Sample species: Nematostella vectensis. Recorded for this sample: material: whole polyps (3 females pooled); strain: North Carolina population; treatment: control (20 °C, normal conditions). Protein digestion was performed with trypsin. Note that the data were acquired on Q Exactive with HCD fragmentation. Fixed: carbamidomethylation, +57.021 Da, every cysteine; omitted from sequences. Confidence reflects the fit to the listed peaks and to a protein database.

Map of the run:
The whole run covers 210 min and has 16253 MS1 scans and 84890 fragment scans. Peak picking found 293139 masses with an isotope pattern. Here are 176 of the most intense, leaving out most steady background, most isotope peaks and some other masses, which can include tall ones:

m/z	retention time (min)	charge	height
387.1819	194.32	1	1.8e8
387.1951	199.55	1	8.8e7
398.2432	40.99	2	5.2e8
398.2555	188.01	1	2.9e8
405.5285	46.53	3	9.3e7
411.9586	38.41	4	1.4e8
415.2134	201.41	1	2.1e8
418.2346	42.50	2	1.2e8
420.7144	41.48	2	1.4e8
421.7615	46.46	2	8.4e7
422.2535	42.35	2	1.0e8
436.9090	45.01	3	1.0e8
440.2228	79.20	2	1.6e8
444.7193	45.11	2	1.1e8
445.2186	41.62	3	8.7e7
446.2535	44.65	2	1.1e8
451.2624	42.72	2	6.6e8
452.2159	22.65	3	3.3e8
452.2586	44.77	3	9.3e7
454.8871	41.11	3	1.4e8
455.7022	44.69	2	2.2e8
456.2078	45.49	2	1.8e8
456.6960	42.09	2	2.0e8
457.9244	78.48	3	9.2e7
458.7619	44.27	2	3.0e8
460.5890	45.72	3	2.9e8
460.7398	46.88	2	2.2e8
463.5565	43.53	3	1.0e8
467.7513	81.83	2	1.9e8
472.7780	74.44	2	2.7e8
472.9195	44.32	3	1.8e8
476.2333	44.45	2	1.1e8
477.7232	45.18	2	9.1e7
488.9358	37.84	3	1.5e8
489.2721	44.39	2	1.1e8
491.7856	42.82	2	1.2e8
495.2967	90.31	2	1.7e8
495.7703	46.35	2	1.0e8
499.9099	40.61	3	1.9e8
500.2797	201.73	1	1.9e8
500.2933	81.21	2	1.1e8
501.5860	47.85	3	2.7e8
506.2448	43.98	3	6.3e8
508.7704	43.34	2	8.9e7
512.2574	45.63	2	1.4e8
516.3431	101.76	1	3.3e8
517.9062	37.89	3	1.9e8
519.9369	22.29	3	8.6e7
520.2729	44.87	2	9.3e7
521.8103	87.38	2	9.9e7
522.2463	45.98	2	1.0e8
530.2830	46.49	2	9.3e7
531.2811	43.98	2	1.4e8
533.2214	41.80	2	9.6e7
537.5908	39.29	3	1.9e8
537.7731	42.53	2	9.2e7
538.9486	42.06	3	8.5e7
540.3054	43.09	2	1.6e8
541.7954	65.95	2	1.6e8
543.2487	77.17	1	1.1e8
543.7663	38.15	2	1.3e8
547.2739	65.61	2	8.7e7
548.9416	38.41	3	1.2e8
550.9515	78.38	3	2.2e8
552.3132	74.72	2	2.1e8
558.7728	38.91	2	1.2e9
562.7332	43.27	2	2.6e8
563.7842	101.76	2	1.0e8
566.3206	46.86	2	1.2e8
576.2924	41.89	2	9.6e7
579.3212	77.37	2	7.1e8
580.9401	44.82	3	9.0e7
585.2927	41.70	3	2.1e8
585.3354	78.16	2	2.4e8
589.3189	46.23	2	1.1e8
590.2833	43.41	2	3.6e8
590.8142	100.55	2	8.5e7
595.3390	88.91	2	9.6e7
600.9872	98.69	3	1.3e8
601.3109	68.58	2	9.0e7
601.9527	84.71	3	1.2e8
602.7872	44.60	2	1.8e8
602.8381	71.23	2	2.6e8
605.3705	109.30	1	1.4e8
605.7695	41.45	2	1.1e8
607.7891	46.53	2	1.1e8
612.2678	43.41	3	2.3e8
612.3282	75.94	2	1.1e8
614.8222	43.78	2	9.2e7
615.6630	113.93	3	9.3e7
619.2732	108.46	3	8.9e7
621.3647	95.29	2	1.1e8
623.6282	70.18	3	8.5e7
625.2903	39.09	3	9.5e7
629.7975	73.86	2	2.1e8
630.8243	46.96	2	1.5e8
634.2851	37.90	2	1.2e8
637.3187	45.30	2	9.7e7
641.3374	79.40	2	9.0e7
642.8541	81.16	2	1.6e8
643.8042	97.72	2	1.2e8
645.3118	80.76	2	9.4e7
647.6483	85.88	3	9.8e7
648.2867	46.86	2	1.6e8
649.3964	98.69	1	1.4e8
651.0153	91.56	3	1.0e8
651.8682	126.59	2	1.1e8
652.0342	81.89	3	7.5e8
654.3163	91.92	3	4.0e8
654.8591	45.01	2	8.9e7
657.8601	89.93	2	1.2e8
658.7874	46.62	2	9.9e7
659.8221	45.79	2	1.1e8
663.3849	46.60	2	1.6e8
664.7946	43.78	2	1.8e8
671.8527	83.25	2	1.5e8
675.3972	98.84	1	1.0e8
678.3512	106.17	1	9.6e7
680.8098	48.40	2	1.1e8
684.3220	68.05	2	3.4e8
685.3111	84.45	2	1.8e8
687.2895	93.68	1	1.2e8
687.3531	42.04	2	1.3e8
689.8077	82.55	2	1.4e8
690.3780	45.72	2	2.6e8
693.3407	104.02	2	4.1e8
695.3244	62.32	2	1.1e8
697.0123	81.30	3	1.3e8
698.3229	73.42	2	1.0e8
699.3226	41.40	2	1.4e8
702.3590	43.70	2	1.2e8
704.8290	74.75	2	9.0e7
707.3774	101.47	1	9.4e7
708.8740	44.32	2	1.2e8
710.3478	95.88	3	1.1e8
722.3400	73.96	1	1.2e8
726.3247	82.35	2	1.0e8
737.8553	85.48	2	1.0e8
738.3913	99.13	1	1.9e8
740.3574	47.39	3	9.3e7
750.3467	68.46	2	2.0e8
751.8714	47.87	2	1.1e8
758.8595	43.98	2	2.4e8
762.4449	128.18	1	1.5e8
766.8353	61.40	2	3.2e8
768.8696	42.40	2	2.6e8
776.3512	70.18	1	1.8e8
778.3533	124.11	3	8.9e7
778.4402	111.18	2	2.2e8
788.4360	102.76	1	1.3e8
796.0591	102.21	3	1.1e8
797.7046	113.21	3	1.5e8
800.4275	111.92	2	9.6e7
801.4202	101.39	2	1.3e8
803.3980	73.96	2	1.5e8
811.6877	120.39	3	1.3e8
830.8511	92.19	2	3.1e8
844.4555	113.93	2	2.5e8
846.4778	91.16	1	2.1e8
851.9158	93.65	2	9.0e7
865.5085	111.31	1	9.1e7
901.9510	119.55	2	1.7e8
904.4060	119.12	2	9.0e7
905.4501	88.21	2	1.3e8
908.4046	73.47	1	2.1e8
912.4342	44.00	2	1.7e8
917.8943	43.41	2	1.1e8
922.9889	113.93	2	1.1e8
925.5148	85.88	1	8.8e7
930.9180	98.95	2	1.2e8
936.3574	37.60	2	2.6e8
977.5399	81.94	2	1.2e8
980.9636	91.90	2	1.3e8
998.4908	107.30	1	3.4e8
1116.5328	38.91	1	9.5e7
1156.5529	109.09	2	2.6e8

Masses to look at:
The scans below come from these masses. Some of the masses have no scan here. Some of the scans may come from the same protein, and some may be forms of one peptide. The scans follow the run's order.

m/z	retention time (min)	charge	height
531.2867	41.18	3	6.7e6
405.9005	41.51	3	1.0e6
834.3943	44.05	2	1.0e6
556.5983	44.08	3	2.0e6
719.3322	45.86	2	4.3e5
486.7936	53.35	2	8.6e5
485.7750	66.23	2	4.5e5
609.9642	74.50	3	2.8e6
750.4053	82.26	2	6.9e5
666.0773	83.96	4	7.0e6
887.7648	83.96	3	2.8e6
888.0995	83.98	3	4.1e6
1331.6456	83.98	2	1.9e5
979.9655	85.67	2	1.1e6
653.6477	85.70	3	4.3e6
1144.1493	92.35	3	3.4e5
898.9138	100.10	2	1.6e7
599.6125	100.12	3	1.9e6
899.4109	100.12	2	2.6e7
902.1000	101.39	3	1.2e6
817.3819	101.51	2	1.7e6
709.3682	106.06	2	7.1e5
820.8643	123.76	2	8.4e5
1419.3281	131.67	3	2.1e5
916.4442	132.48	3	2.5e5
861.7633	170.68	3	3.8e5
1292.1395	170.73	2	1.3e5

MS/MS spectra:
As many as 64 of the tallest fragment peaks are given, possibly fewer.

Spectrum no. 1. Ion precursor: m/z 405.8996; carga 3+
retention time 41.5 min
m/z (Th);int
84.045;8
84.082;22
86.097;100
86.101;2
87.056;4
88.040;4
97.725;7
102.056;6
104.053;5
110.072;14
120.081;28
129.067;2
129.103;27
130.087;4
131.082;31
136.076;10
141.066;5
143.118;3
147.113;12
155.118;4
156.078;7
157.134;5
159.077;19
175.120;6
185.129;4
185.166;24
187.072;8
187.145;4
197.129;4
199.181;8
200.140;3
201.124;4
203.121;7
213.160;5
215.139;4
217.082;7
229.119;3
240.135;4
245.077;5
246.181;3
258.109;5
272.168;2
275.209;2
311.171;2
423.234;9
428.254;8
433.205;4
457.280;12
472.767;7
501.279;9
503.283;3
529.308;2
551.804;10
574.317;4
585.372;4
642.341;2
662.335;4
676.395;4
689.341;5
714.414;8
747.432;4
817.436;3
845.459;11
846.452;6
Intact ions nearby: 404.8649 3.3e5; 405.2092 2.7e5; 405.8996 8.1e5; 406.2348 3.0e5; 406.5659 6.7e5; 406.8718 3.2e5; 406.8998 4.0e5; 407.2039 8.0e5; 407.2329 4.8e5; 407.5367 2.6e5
Top candidate: SAIVMEKPNVK
How sure: confident, 99%
Protein: vesicle-fusing ATPase (NEMVEDRAFT_v1g245819, A7SK75)
Explained peaks: 86.097 (immonium L/I) | 131.082 (a2) | 129.103 (y1-18) | 185.166 (int IV-28) | 84.082 (immonium K-17) | 159.077 (b2) | 147.113 (y1) | 457.280 (y4) | 845.459 (y7) | 423.234 (y7^2+) | 714.414 (y6) | 84.045 (immonium E-18) | 472.767 (y8^2+) | 102.056 (immonium E) | 213.160 (int IV) | 141.066 (b2-18) | 157.134 (int AI-28) | 104.053 (immonium M) | 130.087 (y1-17) | 87.056 (immonium N) | 185.129 (int AI) | 585.372 (y5) | 246.181 (y2) | 529.308 (y9^2+) | 311.171 (int PNV)

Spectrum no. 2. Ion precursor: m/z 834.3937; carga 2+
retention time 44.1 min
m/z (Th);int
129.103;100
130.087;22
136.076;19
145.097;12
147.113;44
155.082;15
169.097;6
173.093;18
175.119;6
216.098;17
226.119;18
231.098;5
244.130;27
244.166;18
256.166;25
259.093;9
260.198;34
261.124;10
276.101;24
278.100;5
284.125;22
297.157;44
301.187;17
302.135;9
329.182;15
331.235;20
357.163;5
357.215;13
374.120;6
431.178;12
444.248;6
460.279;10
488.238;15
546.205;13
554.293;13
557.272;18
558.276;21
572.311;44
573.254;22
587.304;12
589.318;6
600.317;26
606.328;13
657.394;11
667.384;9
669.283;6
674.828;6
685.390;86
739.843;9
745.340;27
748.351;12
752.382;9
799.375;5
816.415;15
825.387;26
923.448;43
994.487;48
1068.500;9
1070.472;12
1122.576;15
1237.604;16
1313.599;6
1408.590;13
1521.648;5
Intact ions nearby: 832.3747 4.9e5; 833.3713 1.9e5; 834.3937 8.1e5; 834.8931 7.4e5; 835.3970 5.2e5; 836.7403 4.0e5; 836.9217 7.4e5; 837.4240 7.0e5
Top candidate: ATEEDKAGNYEEALK
How sure: confident, 99%
Protein: vesicle-fusing ATPase (NEMVEDRAFT_v1g245819, A7SK75)
Explained peaks: 129.103 (y1-18) | 994.487 (y9) | 147.113 (y1) | 923.448 (y8) | 260.198 (y2) | 745.340 (b7) | 244.130 (int DK) | 825.387 (precursor-18^2+) | 130.087 (y1-17) | 284.125 (b3-18) | 331.235 (y3) | 136.076 (immonium Y) | 173.093 (b2) | 1237.604 (y11) | 1122.576 (y10) | 155.082 (b2-18) | 1408.590 (b13) | 546.205 (b5) | 145.097 (a2) | 431.178 (b4) | 748.351 (y13^2+) | 460.279 (y4) | 259.093 (int EE) | 752.382 (y6) | 302.135 (b3) | 739.843 (y13-17^2+) | 374.120 (int EED) | 674.828 (y12-18^2+) | 589.318 (y5) | 669.283 (b12^2+) | 231.098 (int TE)

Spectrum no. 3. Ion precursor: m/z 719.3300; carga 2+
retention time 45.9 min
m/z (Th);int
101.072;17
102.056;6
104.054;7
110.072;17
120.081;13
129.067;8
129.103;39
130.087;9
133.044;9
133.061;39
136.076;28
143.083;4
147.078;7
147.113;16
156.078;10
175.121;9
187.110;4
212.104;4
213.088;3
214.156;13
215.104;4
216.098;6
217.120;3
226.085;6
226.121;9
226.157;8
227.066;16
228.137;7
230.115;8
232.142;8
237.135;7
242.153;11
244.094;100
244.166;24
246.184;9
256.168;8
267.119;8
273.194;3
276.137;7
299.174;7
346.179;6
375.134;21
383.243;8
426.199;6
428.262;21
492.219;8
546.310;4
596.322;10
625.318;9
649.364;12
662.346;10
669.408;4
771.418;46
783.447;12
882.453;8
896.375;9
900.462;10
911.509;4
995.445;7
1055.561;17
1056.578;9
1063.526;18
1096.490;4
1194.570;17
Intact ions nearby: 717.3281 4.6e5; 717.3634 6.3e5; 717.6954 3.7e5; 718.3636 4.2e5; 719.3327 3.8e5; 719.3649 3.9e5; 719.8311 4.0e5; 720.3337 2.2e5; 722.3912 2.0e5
Top candidate: DQMYEPQYHVK
How sure: confident, 99%
Protein: Tudor domain-containing protein (NEMVEDRAFT_v1g247841, A7SWQ8)
Explained peaks: 244.094 (b2) | 771.418 (y6) | 129.103 (y1-18) | 136.076 (immonium Y) | 375.134 (b3) | 1063.526 (y8) | 101.072 (immonium Q) | 1194.570 (y9) | 110.072 (immonium H) | 227.066 (b2-17) | 147.113 (y1) | 900.462 (y7) | 246.184 (y2) | 226.121 (int PQ) | 130.087 (y1-17) | 882.453 (y7-18) | 383.243 (y3) | 237.135 (int HV) | 104.054 (immonium M) | 102.056 (immonium E) | 226.085 (b2-18) | 216.098 (a2) | 546.310 (y4)

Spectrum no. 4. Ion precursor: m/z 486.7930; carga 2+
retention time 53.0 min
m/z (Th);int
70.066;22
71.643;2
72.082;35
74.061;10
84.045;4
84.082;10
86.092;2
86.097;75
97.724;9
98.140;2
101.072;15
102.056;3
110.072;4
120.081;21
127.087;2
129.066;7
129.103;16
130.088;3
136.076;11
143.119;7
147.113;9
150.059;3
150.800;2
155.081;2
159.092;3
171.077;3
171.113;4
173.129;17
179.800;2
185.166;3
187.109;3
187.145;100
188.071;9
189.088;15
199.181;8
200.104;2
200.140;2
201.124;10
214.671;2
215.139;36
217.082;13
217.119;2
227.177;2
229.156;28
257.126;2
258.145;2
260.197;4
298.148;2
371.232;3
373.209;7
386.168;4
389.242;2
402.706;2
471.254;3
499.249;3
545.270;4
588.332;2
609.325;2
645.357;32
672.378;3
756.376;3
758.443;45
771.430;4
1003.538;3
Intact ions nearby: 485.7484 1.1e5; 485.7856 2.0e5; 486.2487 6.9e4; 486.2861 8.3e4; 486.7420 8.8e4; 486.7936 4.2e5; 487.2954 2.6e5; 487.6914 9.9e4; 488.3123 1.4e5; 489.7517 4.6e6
Top candidate: TLLGAQEIK
How sure: confident, 99%
Protein: vesicle-fusing ATPase (NEMVEDRAFT_v1g245819, A7SK75)
Explained peaks: 187.145 (a2) | 86.097 (immonium L/I) | 758.443 (y7) | 215.139 (b2) | 645.357 (y6) | 129.103 (y1-18) | 101.072 (immonium Q) | 74.061 (a1) | 84.082 (immonium K-17) | 147.113 (y1) | 199.181 (int LL-28) | 143.119 (int LG-28) | 129.066 (int GA) | 386.168 (int GAQE) | 84.045 (immonium E-18) | 260.197 (y2) | 171.113 (int LG) | 102.056 (immonium E) | 371.232 (y3-18) | 130.088 (y1-17) | 200.104 (int AQ) | 257.126 (int GAQ) | 389.242 (y3) | 588.332 (y5) | 227.177 (int LL)

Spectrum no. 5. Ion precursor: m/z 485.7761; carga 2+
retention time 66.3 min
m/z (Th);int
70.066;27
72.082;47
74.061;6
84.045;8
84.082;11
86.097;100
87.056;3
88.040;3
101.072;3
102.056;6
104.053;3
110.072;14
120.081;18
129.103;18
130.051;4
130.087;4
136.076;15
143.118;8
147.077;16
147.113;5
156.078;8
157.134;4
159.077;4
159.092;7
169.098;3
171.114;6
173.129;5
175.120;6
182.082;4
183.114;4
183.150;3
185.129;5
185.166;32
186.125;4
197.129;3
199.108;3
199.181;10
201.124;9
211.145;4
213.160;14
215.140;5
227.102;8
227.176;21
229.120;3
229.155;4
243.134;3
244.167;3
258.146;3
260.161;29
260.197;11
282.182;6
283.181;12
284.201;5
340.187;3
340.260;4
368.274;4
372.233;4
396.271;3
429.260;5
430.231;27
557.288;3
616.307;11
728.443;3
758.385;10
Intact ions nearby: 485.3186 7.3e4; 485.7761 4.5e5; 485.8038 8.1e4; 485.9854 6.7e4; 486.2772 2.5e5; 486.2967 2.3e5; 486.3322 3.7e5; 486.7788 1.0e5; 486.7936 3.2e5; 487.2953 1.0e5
Top candidate: VIAAWPGKE
How sure: tentative, 45%
Protein: Tudor domain-containing protein (NEMVEDRAFT_v1g247841, A7SWQ8), if the peptide is right
Explained peaks: 86.097 (immonium L/I) | 72.082 (immonium V) | 185.166 (a2) | 70.066 (immonium P) | 430.231 (y4) | 213.160 (b2) | 616.307 (y5) | 84.082 (immonium K-17) | 758.385 (y7) | 84.045 (immonium E-18) | 159.092 (immonium W) | 102.056 (immonium E) | 284.201 (b3) | 185.129 (int IA) | 130.051 (y1-18) | 157.134 (int IA-28) | 186.125 (int GK) | 258.146 (y2-18)

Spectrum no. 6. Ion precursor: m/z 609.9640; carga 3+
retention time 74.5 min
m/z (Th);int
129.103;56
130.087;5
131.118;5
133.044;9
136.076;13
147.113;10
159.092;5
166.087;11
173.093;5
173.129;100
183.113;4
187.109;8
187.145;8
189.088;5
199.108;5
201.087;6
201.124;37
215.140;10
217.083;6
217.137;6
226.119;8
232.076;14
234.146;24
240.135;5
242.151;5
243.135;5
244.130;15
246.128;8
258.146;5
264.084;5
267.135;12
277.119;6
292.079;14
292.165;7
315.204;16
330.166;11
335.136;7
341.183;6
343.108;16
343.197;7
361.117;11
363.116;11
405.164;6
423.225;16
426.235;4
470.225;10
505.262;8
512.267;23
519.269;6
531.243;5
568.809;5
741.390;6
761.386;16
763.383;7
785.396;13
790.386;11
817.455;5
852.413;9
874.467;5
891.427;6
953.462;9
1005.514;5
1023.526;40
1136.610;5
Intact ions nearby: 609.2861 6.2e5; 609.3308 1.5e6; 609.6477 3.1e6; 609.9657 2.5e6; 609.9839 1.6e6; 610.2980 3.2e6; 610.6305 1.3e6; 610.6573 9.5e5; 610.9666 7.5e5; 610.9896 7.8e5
Top candidate: SLEACMLPGQHVGVDSK
How sure: confident, 99%
Protein: Tudor domain-containing protein (NEMVEDRAFT_v1g247841, A7SWQ8)
Explained peaks: 173.129 (a2) | 129.103 (y1-18) | 1023.526 (y10) | 201.124 (b2) | 234.146 (y2) | 512.267 (y10^2+) | 343.108 (int EAC-18) | 244.130 (y5-18^2+) | 232.076 (int AC) | 292.079 (int CM) | 363.116 (int ACM) | 330.166 (b3) | 361.117 (int EAC) | 166.087 (y3-18^2+) | 215.140 (int LE-28) | 147.113 (y1) | 133.044 (immonium C(cam)) | 505.262 (y5) | 201.087 (int EA) | 405.164 (int CML) | 741.390 (y7) | 519.269 (int PGQHV) | 264.084 (int CM-28) | 568.809 (y11^2+) | 130.087 (y1-17) | 1136.610 (y11) | 243.135 (int LE) | 173.093 (int EA-28) | 1005.514 (y10-18) | 183.113 (b2-18)

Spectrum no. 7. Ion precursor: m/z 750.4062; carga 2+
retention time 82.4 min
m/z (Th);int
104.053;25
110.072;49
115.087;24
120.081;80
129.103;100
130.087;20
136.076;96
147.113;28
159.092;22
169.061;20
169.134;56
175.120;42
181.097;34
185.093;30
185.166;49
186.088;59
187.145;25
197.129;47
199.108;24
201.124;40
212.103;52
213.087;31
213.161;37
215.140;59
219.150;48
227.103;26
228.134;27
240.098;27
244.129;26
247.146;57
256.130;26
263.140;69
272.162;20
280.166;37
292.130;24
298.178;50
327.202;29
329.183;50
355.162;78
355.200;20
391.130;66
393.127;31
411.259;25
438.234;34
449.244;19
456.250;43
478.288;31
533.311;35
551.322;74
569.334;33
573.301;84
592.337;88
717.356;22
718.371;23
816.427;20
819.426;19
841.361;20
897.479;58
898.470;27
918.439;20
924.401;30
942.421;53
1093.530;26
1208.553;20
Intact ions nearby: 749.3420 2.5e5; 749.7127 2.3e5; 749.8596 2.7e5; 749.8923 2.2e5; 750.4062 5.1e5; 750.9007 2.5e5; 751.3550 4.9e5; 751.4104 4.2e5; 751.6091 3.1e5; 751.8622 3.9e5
Top candidate: GQLNSAIVMEKPNV
How sure: leaning, 65%
Protein: vesicle-fusing ATPase (NEMVEDRAFT_v1g245819, A7SK75), if the peptide is right
Explained peaks: 186.088 (b2) | 329.183 (y3) | 456.250 (y8-18^2+) | 104.053 (immonium M) | 717.356 (y6) | 169.061 (b2-17) | 816.427 (y7)

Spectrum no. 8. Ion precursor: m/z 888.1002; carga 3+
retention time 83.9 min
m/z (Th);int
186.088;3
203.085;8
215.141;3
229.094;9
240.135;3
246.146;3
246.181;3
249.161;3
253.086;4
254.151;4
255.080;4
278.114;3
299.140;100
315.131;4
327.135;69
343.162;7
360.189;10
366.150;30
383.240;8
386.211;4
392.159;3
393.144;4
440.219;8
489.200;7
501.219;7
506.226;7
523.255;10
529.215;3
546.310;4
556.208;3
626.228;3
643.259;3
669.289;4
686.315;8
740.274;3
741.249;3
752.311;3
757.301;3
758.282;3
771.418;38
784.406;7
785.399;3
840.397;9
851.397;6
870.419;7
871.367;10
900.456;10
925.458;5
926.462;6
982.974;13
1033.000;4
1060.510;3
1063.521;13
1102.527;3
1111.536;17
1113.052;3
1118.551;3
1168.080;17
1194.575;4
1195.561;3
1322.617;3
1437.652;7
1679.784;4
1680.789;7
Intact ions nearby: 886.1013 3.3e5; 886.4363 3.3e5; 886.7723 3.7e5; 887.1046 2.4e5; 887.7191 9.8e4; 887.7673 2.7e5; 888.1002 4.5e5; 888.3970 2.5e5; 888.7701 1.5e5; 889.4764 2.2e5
Top candidate: YYLGTVDAVNKDQMYEPQYHVK isolated at M+1
How sure: confident, 99%
Protein: Tudor domain-containing protein (NEMVEDRAFT_v1g247841, A7SWQ8)
Explained peaks: 299.140 (a2) | 327.135 (b2) | 771.418 (y6) | 1111.536 (y19^2+) | 1168.080 (y20^2+) | 982.974 (y16^2+) | 1063.521 (y8) | 523.255 (y8-18^2+) | 900.456 (y7) | 840.397 (y13^2+) | 383.240 (y3) | 440.219 (b3) | 1437.652 (y11) | 1680.789 (y13 M+1) | 925.458 (y15^2+) | 386.211 (y6^2+) | 1679.784 (y13) | 1194.575 (y9) | 546.310 (y4) | 1102.527 (y19-18^2+) | 246.181 (y2) | 1322.617 (y10)

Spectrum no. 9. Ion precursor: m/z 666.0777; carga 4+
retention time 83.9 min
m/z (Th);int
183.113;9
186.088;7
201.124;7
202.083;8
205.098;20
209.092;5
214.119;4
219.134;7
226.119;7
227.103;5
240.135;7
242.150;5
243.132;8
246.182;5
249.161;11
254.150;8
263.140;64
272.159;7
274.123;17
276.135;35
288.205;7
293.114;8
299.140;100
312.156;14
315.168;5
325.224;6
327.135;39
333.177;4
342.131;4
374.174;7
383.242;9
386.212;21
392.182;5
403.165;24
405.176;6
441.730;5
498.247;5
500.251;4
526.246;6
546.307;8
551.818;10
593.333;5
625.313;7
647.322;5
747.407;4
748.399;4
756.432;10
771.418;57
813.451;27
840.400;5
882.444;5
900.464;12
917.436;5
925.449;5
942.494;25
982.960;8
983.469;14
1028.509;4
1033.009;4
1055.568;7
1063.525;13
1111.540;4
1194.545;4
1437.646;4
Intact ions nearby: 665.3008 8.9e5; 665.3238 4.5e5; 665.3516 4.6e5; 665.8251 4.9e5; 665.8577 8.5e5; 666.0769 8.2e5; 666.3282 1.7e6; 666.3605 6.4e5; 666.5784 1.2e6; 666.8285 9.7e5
Compared with scan 3, the neutral mass is about 1223.64 Da heavier. Shared peaks include that scan's y2, y3, y4, y6, y7 and y8.
Top candidate: YYLGTVDAVNKDQMYEPQYHVK
How sure: confident, 99%
Protein: Tudor domain-containing protein (NEMVEDRAFT_v1g247841, A7SWQ8)
Explained peaks: 299.140 (a2) | 771.418 (y6) | 327.135 (b2) | 386.212 (y6^2+) | 983.469 (y16^2+ M+1) | 1063.525 (y8) | 900.464 (y7) | 383.242 (y3) | 546.307 (y4) | 982.960 (y16^2+) | 254.150 (int LGT-18) | 272.159 (int LGT) | 625.313 (int PQYHV) | 526.246 (int PQYH) | 882.444 (y7-18) | 925.449 (y15^2+) | 840.400 (y13^2+) | 246.182 (y2) | 441.730 (y7-18^2+) | 1437.646 (y11) | 1111.540 (y19^2+)

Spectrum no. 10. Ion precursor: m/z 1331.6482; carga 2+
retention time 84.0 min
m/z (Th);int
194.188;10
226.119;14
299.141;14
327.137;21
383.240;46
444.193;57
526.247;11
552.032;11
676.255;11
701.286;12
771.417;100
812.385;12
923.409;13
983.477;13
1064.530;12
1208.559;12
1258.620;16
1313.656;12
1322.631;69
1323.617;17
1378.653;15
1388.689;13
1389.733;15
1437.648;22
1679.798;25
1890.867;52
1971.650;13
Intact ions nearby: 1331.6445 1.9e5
Top candidate: YYLGTVDAVNKDQMYEPQYHVK isolated at M+1
How sure: fairly confident, 90%
Protein: Tudor domain-containing protein (NEMVEDRAFT_v1g247841, A7SWQ8)
Explained peaks: 771.417 (y6) | 1322.631 (y10) | 1890.867 (b16) | 383.240 (y3) | 1679.798 (y13) | 1437.648 (y11) | 327.137 (b2) | 226.119 (int PQ) | 299.141 (a2) | 1208.559 (b20^2+) | 812.385 (b7) | 526.247 (int PQYH)

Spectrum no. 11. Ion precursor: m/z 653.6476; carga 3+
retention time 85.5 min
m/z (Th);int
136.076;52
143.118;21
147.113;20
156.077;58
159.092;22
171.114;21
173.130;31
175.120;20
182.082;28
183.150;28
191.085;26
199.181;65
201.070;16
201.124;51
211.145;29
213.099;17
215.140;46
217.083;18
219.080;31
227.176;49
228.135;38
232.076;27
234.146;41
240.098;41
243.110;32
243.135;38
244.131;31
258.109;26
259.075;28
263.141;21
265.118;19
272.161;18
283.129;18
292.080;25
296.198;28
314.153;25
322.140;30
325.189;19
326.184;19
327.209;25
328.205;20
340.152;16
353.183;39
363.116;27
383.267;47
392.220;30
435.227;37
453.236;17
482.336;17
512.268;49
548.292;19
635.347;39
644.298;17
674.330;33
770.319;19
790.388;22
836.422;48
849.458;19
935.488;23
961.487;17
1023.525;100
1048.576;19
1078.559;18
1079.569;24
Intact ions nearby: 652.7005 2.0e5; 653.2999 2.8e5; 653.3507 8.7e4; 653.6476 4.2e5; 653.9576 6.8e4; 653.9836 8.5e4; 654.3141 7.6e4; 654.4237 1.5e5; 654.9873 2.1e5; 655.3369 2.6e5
Against scan 6, the neutral mass is about 131.05 Da heavier. Shared peaks include scan 6's y1, y2, y10 and y10^2+.
Top candidate: MSLEACMLPGQHVGVDSK
How sure: leaning, 80%
Protein: Tudor domain-containing protein (NEMVEDRAFT_v1g247841, A7SWQ8), if the peptide is right
Explained peaks: 1023.525 (y10) | 512.268 (y10^2+) | 234.146 (y2) | 435.227 (y8^2+) | 244.131 (y5-18^2+) | 219.080 (b2) | 191.085 (a2) | 314.153 (b3-18) | 147.113 (y1) | 201.070 (b2-18)

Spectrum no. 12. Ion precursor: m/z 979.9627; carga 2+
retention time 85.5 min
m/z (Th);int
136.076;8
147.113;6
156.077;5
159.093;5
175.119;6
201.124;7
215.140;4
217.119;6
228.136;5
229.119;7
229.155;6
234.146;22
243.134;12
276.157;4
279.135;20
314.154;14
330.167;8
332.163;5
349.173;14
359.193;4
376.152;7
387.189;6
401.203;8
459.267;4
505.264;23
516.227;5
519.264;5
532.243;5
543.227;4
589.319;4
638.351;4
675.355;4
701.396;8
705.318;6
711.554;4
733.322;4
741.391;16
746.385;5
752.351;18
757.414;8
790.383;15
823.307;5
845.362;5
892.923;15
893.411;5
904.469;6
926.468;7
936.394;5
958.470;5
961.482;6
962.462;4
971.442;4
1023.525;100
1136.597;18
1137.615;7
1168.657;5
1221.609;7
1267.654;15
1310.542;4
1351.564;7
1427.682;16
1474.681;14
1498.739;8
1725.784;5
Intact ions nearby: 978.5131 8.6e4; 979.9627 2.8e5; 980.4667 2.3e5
Against scan 6, this peptide measures about 131.04 Da heavier. Shared peaks include scan 6's y1, y2, y5, y7, y10 and y11. Shifted by that mass: that scan's b2 to 332.163 (b3 here).
Top candidate: MSLEACMLPGQHVGVDSK
How sure: confident, 99%
Protein: Tudor domain-containing protein (NEMVEDRAFT_v1g247841, A7SWQ8)
Explained peaks: 1023.525 (y10) | 505.264 (y5) | 234.146 (y2) | 1136.597 (y11) | 741.391 (y7) | 1427.682 (y13) | 1267.654 (y12) | 349.173 (y3) | 314.154 (b3-18) | 243.134 (int LE) | 1498.739 (y14) | 330.167 (int SLE) | 401.203 (int SLEA) | 926.468 (y9) | 201.124 (int SL) | 147.113 (y1) | 217.119 (y2-17) | 1725.784 (b16) | 823.307 (b7) | 332.163 (b3) | 532.243 (b5) | 936.394 (b8) | 215.140 (int LE-28) | 971.442 (precursor-17^2+)

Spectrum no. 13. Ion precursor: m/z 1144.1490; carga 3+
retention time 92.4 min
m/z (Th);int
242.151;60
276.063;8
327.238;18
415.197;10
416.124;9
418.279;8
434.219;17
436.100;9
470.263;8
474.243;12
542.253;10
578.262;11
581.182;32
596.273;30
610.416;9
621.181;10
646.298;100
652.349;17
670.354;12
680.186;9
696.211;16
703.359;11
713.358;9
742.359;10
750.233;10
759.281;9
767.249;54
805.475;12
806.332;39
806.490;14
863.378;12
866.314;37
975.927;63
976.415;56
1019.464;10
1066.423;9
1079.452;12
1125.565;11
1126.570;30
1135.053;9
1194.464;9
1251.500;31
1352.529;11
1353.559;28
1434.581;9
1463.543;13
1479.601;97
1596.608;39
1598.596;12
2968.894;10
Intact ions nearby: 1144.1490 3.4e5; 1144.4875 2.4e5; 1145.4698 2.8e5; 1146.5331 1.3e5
Top candidate: none found

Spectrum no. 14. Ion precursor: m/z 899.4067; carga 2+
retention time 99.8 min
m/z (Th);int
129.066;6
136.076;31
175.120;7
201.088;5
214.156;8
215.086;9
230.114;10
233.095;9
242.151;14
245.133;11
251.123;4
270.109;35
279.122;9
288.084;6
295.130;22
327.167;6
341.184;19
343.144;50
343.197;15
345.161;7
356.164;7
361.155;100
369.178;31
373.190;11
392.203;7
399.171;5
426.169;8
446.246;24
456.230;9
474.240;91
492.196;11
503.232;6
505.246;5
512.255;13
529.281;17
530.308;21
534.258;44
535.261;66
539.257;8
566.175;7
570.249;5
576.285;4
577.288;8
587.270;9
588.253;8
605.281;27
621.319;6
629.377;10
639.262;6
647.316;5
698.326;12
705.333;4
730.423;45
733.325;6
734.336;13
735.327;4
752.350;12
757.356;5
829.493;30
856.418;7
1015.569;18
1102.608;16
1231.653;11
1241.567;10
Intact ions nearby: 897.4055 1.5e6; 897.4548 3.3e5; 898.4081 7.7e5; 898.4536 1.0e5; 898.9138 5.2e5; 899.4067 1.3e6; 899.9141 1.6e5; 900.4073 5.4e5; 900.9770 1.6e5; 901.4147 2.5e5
Top candidate: YDDGDESWVTVNQLR isolated at M+1
How sure: fairly confident, 90%
Protein: Tudor domain-containing protein (NEMVEDRAFT_v1g247841, A7SWQ8)
Explained peaks: 730.423 (y6) | 136.076 (immonium Y) | 829.493 (y7) | 530.308 (y4) | 1015.569 (y8) | 1102.608 (y9) | 1231.653 (y10) | 629.377 (y5) | 175.120 (y1) | 566.175 (b5)

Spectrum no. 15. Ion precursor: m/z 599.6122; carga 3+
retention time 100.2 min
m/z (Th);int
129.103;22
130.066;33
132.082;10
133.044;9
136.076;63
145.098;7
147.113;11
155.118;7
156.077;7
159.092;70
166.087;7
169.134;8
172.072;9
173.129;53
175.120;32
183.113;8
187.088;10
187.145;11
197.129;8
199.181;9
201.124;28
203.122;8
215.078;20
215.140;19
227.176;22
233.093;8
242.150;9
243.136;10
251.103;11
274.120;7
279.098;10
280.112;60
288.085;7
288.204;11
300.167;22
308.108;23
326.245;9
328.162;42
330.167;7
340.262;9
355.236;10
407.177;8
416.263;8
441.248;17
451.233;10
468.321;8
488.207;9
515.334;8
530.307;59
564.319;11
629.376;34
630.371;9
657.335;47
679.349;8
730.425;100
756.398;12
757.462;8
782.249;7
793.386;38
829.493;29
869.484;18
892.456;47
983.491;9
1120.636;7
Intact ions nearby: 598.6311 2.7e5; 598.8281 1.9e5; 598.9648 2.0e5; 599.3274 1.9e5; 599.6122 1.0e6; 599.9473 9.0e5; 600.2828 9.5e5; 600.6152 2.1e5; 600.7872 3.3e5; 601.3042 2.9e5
Top candidate: YDDGDESWVTVNQLR
How sure: confident, 99%
Protein: Tudor domain-containing protein (NEMVEDRAFT_v1g247841, A7SWQ8)
Explained peaks: 730.425 (y6) | 159.092 (immonium W) | 136.076 (immonium Y) | 530.307 (y4) | 629.376 (y5) | 175.120 (y1) | 829.493 (y7) | 251.103 (a2) | 288.204 (y2) | 279.098 (b2) | 416.263 (y3) | 782.249 (b7) | 288.085 (int DDG)

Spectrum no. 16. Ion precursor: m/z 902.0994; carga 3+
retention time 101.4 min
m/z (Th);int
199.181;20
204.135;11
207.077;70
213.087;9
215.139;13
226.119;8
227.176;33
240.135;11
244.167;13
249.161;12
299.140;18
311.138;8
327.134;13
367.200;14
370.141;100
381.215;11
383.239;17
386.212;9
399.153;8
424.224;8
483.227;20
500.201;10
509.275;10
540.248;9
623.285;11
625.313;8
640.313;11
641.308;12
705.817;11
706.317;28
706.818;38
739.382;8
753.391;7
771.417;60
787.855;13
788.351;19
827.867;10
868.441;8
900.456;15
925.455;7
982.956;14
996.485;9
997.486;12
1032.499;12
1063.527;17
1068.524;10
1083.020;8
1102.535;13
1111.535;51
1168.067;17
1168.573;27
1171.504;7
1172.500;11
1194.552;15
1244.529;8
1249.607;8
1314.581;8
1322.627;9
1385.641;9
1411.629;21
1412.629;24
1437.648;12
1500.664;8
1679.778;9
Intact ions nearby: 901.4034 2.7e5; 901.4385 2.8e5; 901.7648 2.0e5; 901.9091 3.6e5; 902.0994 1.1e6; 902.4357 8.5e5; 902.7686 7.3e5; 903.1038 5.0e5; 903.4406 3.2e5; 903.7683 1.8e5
Against scan 9, this peptide measures about 42.99 Da heavier. Recurring here: scan 9's y6, y6^2+, y7, y8, y11, y15^2+, y16^2+ and y19^2+.
Top candidate: (carb)-YYLGTVDAVNKDQMYEPQYHVK
How sure: fairly confident, 90%
Protein: Tudor domain-containing protein (NEMVEDRAFT_v1g247841, A7SWQ8)
Explained peaks: 370.141 (b2) | 207.077 (b1) | 771.417 (y6) | 1111.535 (y19^2+) | 1168.573 (y20^2+ M+1) | 483.227 (b3) | 383.239 (y3) | 1168.067 (y20^2+) | 1063.527 (y8) | 900.456 (y7) | 1194.552 (y9) | 982.956 (y16^2+) | 1102.535 (y19-18^2+) | 1032.499 (y17^2+) | 1437.648 (y11) | 623.285 (b5-18) | 1322.627 (y10) | 1679.778 (y13) | 386.212 (y6^2+) | 540.248 (b4) | 625.313 (b11-18^2+) | 1083.020 (y18^2+) | 226.119 (int PQ) | 1249.607 (y21^2+) | 925.455 (y15^2+)

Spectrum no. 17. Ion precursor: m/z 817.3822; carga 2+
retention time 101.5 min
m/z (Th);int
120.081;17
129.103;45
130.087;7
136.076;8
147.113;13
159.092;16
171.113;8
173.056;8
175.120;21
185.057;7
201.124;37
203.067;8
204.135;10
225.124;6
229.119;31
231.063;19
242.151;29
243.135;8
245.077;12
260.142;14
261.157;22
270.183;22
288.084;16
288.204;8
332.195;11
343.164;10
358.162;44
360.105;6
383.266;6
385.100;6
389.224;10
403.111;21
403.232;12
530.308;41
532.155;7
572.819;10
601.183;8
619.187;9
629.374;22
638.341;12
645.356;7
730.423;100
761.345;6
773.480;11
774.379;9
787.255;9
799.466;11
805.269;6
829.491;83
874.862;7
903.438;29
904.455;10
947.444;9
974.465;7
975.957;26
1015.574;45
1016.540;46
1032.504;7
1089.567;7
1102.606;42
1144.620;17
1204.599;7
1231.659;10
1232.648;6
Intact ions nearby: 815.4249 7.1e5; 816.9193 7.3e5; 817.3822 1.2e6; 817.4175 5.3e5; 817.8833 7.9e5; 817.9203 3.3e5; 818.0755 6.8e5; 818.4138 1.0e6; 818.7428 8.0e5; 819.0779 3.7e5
Relative to scan 15, the neutral mass is about 163.06 Da lighter. Recurring here: scan 15's y1, y2, y4, y5, y6 and y7. Shifted by that mass: scan 15's b7 to 619.187 (b6 here).
Top candidate: DDGDESWVTVNQLR
How sure: confident, 99%
Protein: Tudor domain-containing protein (NEMVEDRAFT_v1g247841, A7SWQ8)
Explained peaks: 730.423 (y6) | 829.491 (y7) | 1015.574 (y8) | 1102.606 (y9) | 530.308 (y4) | 201.124 (int VT) | 242.151 (int QL) | 629.374 (y5) | 403.111 (b4) | 175.120 (y1) | 231.063 (b2) | 288.084 (b3) | 159.092 (immonium W) | 245.077 (int DE) | 1231.659 (y10) | 619.187 (b6) | 787.255 (b7-18) | 288.204 (y2) | 203.067 (a2) | 173.056 (int DG) | 532.155 (b5) | 805.269 (b7) | 385.100 (b4-18)

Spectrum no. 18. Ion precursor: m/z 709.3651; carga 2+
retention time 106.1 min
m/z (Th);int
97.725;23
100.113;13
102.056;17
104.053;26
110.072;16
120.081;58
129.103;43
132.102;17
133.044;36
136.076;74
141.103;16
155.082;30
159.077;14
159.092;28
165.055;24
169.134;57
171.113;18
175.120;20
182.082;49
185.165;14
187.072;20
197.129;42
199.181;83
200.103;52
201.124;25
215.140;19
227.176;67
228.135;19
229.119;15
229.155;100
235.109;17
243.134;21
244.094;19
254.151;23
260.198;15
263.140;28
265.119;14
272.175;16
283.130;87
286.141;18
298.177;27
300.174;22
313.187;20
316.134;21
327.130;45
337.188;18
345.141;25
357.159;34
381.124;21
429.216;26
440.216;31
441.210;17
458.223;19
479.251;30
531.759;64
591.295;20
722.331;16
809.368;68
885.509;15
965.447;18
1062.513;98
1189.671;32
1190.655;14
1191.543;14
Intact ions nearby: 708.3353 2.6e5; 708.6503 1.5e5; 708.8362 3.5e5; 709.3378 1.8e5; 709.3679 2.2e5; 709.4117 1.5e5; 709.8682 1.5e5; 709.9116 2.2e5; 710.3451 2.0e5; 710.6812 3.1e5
Top candidate: LLEPGVSMGDMLR
How sure: confident, 99%
Protein: vesicle-fusing ATPase (NEMVEDRAFT_v1g245819, A7SK75)
Explained peaks: 1062.513 (y10) | 199.181 (a2) | 809.368 (y7) | 227.176 (b2) | 531.759 (y10^2+) | 104.053 (immonium M) | 254.151 (int PGV) | 175.120 (y1) | 591.295 (y5) | 965.447 (y9) | 102.056 (immonium E) | 722.331 (y6) | 1191.543 (y11)

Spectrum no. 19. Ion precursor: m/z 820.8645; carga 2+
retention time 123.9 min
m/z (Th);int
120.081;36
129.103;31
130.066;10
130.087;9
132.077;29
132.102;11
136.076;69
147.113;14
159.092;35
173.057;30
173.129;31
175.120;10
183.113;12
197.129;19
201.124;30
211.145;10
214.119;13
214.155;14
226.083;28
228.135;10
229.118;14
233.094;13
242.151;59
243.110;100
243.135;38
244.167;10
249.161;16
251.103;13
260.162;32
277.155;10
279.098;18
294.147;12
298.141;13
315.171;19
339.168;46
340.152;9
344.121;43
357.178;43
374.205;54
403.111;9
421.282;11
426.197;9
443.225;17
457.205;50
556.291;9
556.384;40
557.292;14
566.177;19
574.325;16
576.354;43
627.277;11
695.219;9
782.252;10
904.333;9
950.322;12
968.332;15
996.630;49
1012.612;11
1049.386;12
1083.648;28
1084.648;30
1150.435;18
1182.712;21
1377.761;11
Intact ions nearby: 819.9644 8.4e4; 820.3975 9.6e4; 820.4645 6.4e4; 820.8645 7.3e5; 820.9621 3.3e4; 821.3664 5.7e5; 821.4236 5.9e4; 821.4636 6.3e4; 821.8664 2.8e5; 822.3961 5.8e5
Relative to scan 15, the neutral mass is about 156.10 Da lighter. The peaks in common include scan 15's b2 and b7. Moved by the same mass: scan 15's y2 to 132.102 (y1 here), y3 to 260.162 (y2 here), y4 to 374.205 (y3 here), y6 to 574.325 (y5 here).
Top candidate: YDDGDESWVTVNQL
How sure: confident, 99%
Protein: Tudor domain-containing protein (NEMVEDRAFT_v1g247841, A7SWQ8)
Explained peaks: 136.076 (immonium Y) | 242.151 (y2-18) | 374.205 (y3) | 357.178 (y3-17) | 243.135 (y2-17) | 159.092 (immonium W) | 260.162 (y2) | 566.177 (b5) | 279.098 (b2) | 1150.435 (b10-18) | 443.225 (int TVNQ) | 574.325 (y5) | 968.332 (b8) | 557.292 (y5-17) | 251.103 (a2) | 1049.386 (b9-18) | 950.322 (b8-18) | 132.102 (y1) | 782.252 (b7) | 695.219 (b6) | 403.111 (int DDGD)

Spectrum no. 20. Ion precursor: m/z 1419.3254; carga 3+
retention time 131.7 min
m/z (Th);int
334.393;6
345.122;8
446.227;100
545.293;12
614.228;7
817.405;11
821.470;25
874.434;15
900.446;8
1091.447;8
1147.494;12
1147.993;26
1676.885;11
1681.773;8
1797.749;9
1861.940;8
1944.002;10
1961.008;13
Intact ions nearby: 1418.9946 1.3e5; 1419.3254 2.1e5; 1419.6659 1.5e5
Top candidate: VRGPSPLNPDEIQDDLLTPCSPGDSGAIEMN(deam)WMDVPSDK isolated at M+2
How sure: tentative, 45%
Other candidates: VRGPSPLNPDEIQDDLLTPCSPGDSGAIEMNWMDVPSDK isolated at M+3 (doubtful, 5%); VRGPSPLNPDEIQ(deam)DDLLTPCSPGDSGAIEMNWMDVPSDK isolated at M+2 (doubtful, 5%)
A deamidated peptide is hard to tell from a heavier isotope of the unmodified one.
Protein: vesicle-fusing ATPase (NEMVEDRAFT_v1g245819, A7SK75), if the peptide is right
Explained peaks, taking the likeliest candidate: 446.227 (y4) | 1147.993 (y21^2+ M+1) | 821.470 (b8) | 1961.008 (b18) | 545.293 (y5) | 1147.494 (y21^2+) | 817.405 (b15^2+) | 1944.002 (b18-17) | 614.228 (int PCSPGD)

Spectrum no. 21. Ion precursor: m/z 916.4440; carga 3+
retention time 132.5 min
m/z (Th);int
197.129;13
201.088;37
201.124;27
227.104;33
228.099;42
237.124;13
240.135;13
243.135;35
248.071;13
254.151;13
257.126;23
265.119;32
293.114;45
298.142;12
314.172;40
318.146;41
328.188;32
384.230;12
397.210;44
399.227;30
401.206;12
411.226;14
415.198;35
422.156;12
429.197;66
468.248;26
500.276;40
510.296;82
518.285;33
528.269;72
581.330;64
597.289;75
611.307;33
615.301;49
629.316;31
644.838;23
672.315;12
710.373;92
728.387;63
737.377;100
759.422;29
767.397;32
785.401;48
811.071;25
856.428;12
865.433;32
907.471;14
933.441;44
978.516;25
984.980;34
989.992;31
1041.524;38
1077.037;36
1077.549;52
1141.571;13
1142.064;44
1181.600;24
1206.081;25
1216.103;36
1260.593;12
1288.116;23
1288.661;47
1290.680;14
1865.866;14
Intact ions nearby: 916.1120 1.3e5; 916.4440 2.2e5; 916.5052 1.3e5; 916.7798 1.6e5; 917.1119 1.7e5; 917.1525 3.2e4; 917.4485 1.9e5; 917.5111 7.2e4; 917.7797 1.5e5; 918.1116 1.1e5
Top candidate: ATYEEALEQFEEAEKLQPNFFGR isolated at M+1
How sure: fairly confident, 90%
Protein: Regulator of microtubule dynamics protein 1 (NEMVEDRAFT_v1g172689, A7SP21)
Explained peaks: 737.377 (y6) | 1077.549 (y18^2+ M+1) | 1142.064 (y19^2+ M+1) | 318.146 (b3-18) | 1041.524 (y17^2+) | 1077.037 (y18^2+) | 984.980 (y16^2+) | 865.433 (y7) | 1206.081 (y20^2+) | 978.516 (y8) | 644.838 (y11-18^2+) | 1141.571 (y19^2+) | 856.428 (y14^2+)

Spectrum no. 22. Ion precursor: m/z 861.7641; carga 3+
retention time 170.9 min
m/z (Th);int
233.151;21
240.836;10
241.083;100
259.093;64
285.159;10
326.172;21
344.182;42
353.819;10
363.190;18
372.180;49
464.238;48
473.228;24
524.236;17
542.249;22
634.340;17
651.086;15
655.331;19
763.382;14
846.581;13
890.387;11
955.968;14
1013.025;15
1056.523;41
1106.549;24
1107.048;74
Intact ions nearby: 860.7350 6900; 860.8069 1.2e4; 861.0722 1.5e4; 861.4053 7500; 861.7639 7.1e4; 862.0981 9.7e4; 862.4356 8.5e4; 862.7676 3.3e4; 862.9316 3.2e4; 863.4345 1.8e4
Top candidate: (ac)-SEITSIIEQLDKEYEEAVTSEK
How sure: fairly confident, 90%
Protein: Regulator of microtubule dynamics protein 1 (NEMVEDRAFT_v1g172689, A7SP21)
Explained peaks: 241.083 (b2-18) | 259.093 (b2) | 372.180 (b3) | 464.238 (y4) | 344.182 (a3) | 1106.549 (y19^2+) | 473.228 (b4) | 542.249 (b5-18) | 655.331 (b6-18) | 363.190 (y3) | 634.340 (y6) | 763.382 (y7) | 955.968 (y16^2+)

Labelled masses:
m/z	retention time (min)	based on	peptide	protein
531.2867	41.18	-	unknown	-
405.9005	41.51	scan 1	SAIVMEKPNVK	vesicle-fusing ATPase (A7SK75)
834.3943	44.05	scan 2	ATEEDKAGNYEEALK	vesicle-fusing ATPase (A7SK75)
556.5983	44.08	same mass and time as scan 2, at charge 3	ATEEDKAGNYEEALK	vesicle-fusing ATPase (A7SK75)
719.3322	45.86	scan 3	DQMYEPQYHVK	Tudor domain-containing protein (A7SWQ8)
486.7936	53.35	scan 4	TLLGAQEIK	vesicle-fusing ATPase (A7SK75)
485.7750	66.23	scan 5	VIAAWPGKE (only a guess)	Tudor domain-containing protein (A7SWQ8), if the peptide is right
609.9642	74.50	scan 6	SLEACMLPGQHVGVDSK	Tudor domain-containing protein (A7SWQ8)
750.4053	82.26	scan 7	GQLNSAIVMEKPNV (uncertain)	vesicle-fusing ATPase (A7SK75), if the peptide is right
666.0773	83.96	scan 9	YYLGTVDAVNKDQMYEPQYHVK	Tudor domain-containing protein (A7SWQ8)
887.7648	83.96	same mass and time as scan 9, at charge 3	YYLGTVDAVNKDQMYEPQYHVK	Tudor domain-containing protein (A7SWQ8)
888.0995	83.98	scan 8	YYLGTVDAVNKDQMYEPQYHVK isolated at M+1	Tudor domain-containing protein (A7SWQ8)
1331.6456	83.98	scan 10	YYLGTVDAVNKDQMYEPQYHVK isolated at M+1	Tudor domain-containing protein (A7SWQ8)
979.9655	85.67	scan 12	MSLEACMLPGQHVGVDSK	Tudor domain-containing protein (A7SWQ8)
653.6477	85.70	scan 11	MSLEACMLPGQHVGVDSK (uncertain)	Tudor domain-containing protein (A7SWQ8), if the peptide is right
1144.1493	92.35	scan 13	unknown	-
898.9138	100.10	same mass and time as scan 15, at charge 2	YDDGDESWVTVNQLR	Tudor domain-containing protein (A7SWQ8)
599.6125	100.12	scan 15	YDDGDESWVTVNQLR	Tudor domain-containing protein (A7SWQ8)
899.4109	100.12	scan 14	YDDGDESWVTVNQLR isolated at M+1	Tudor domain-containing protein (A7SWQ8)
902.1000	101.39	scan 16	(carb)-YYLGTVDAVNKDQMYEPQYHVK	Tudor domain-containing protein (A7SWQ8)
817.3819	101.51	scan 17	DDGDESWVTVNQLR	Tudor domain-containing protein (A7SWQ8)
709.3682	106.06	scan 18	LLEPGVSMGDMLR	vesicle-fusing ATPase (A7SK75)
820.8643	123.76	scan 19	YDDGDESWVTVNQL	Tudor domain-containing protein (A7SWQ8)
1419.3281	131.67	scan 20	VRGPSPLNPDEIQDDLLTPCSPGDSGAIEMN(deam)WMDVPSDK isolated at M+2 (only a guess)	vesicle-fusing ATPase (A7SK75), if the peptide is right
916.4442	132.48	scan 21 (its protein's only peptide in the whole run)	ATYEEALEQFEEAEKLQPNFFGR isolated at M+1	Regulator of microtubule dynamics protein 1 (A7SP21) (rests on one peptide)
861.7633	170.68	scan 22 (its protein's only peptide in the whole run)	(ac)-SEITSIIEQLDKEYEEAVTSEK	Regulator of microtubule dynamics protein 1 (A7SP21) (rests on one peptide)
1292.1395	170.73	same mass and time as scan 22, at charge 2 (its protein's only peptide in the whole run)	(ac)-SEITSIIEQLDKEYEEAVTSEK	Regulator of microtubule dynamics protein 1 (A7SP21) (rests on one peptide)

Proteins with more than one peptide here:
- Scans 1, 2, 4 and 18: 4 peptides of vesicle-fusing ATPase (NEMVEDRAFT_v1g245819, A7SK75). These scans cover residues 16-30, 120-130, 317-325 and 402-414 of its 442 residues. Scans 7 and 20 may belong here too.
- Scans 3, 6, 8, 9, 10, 12, 14, 15, 16, 17 and 19: 7 peptides of Tudor domain-containing protein (NEMVEDRAFT_v1g247841, A7SWQ8). These scans cover residues 506-542 and 605-622 of its 657 residues. Scans 5 and 11 may belong here too.
- Scans 21 and 22: 2 peptides of Regulator of microtubule dynamics protein 1 (NEMVEDRAFT_v1g172689, A7SP21). These scans cover residues 2-23 and 163-185 of its 225 residues.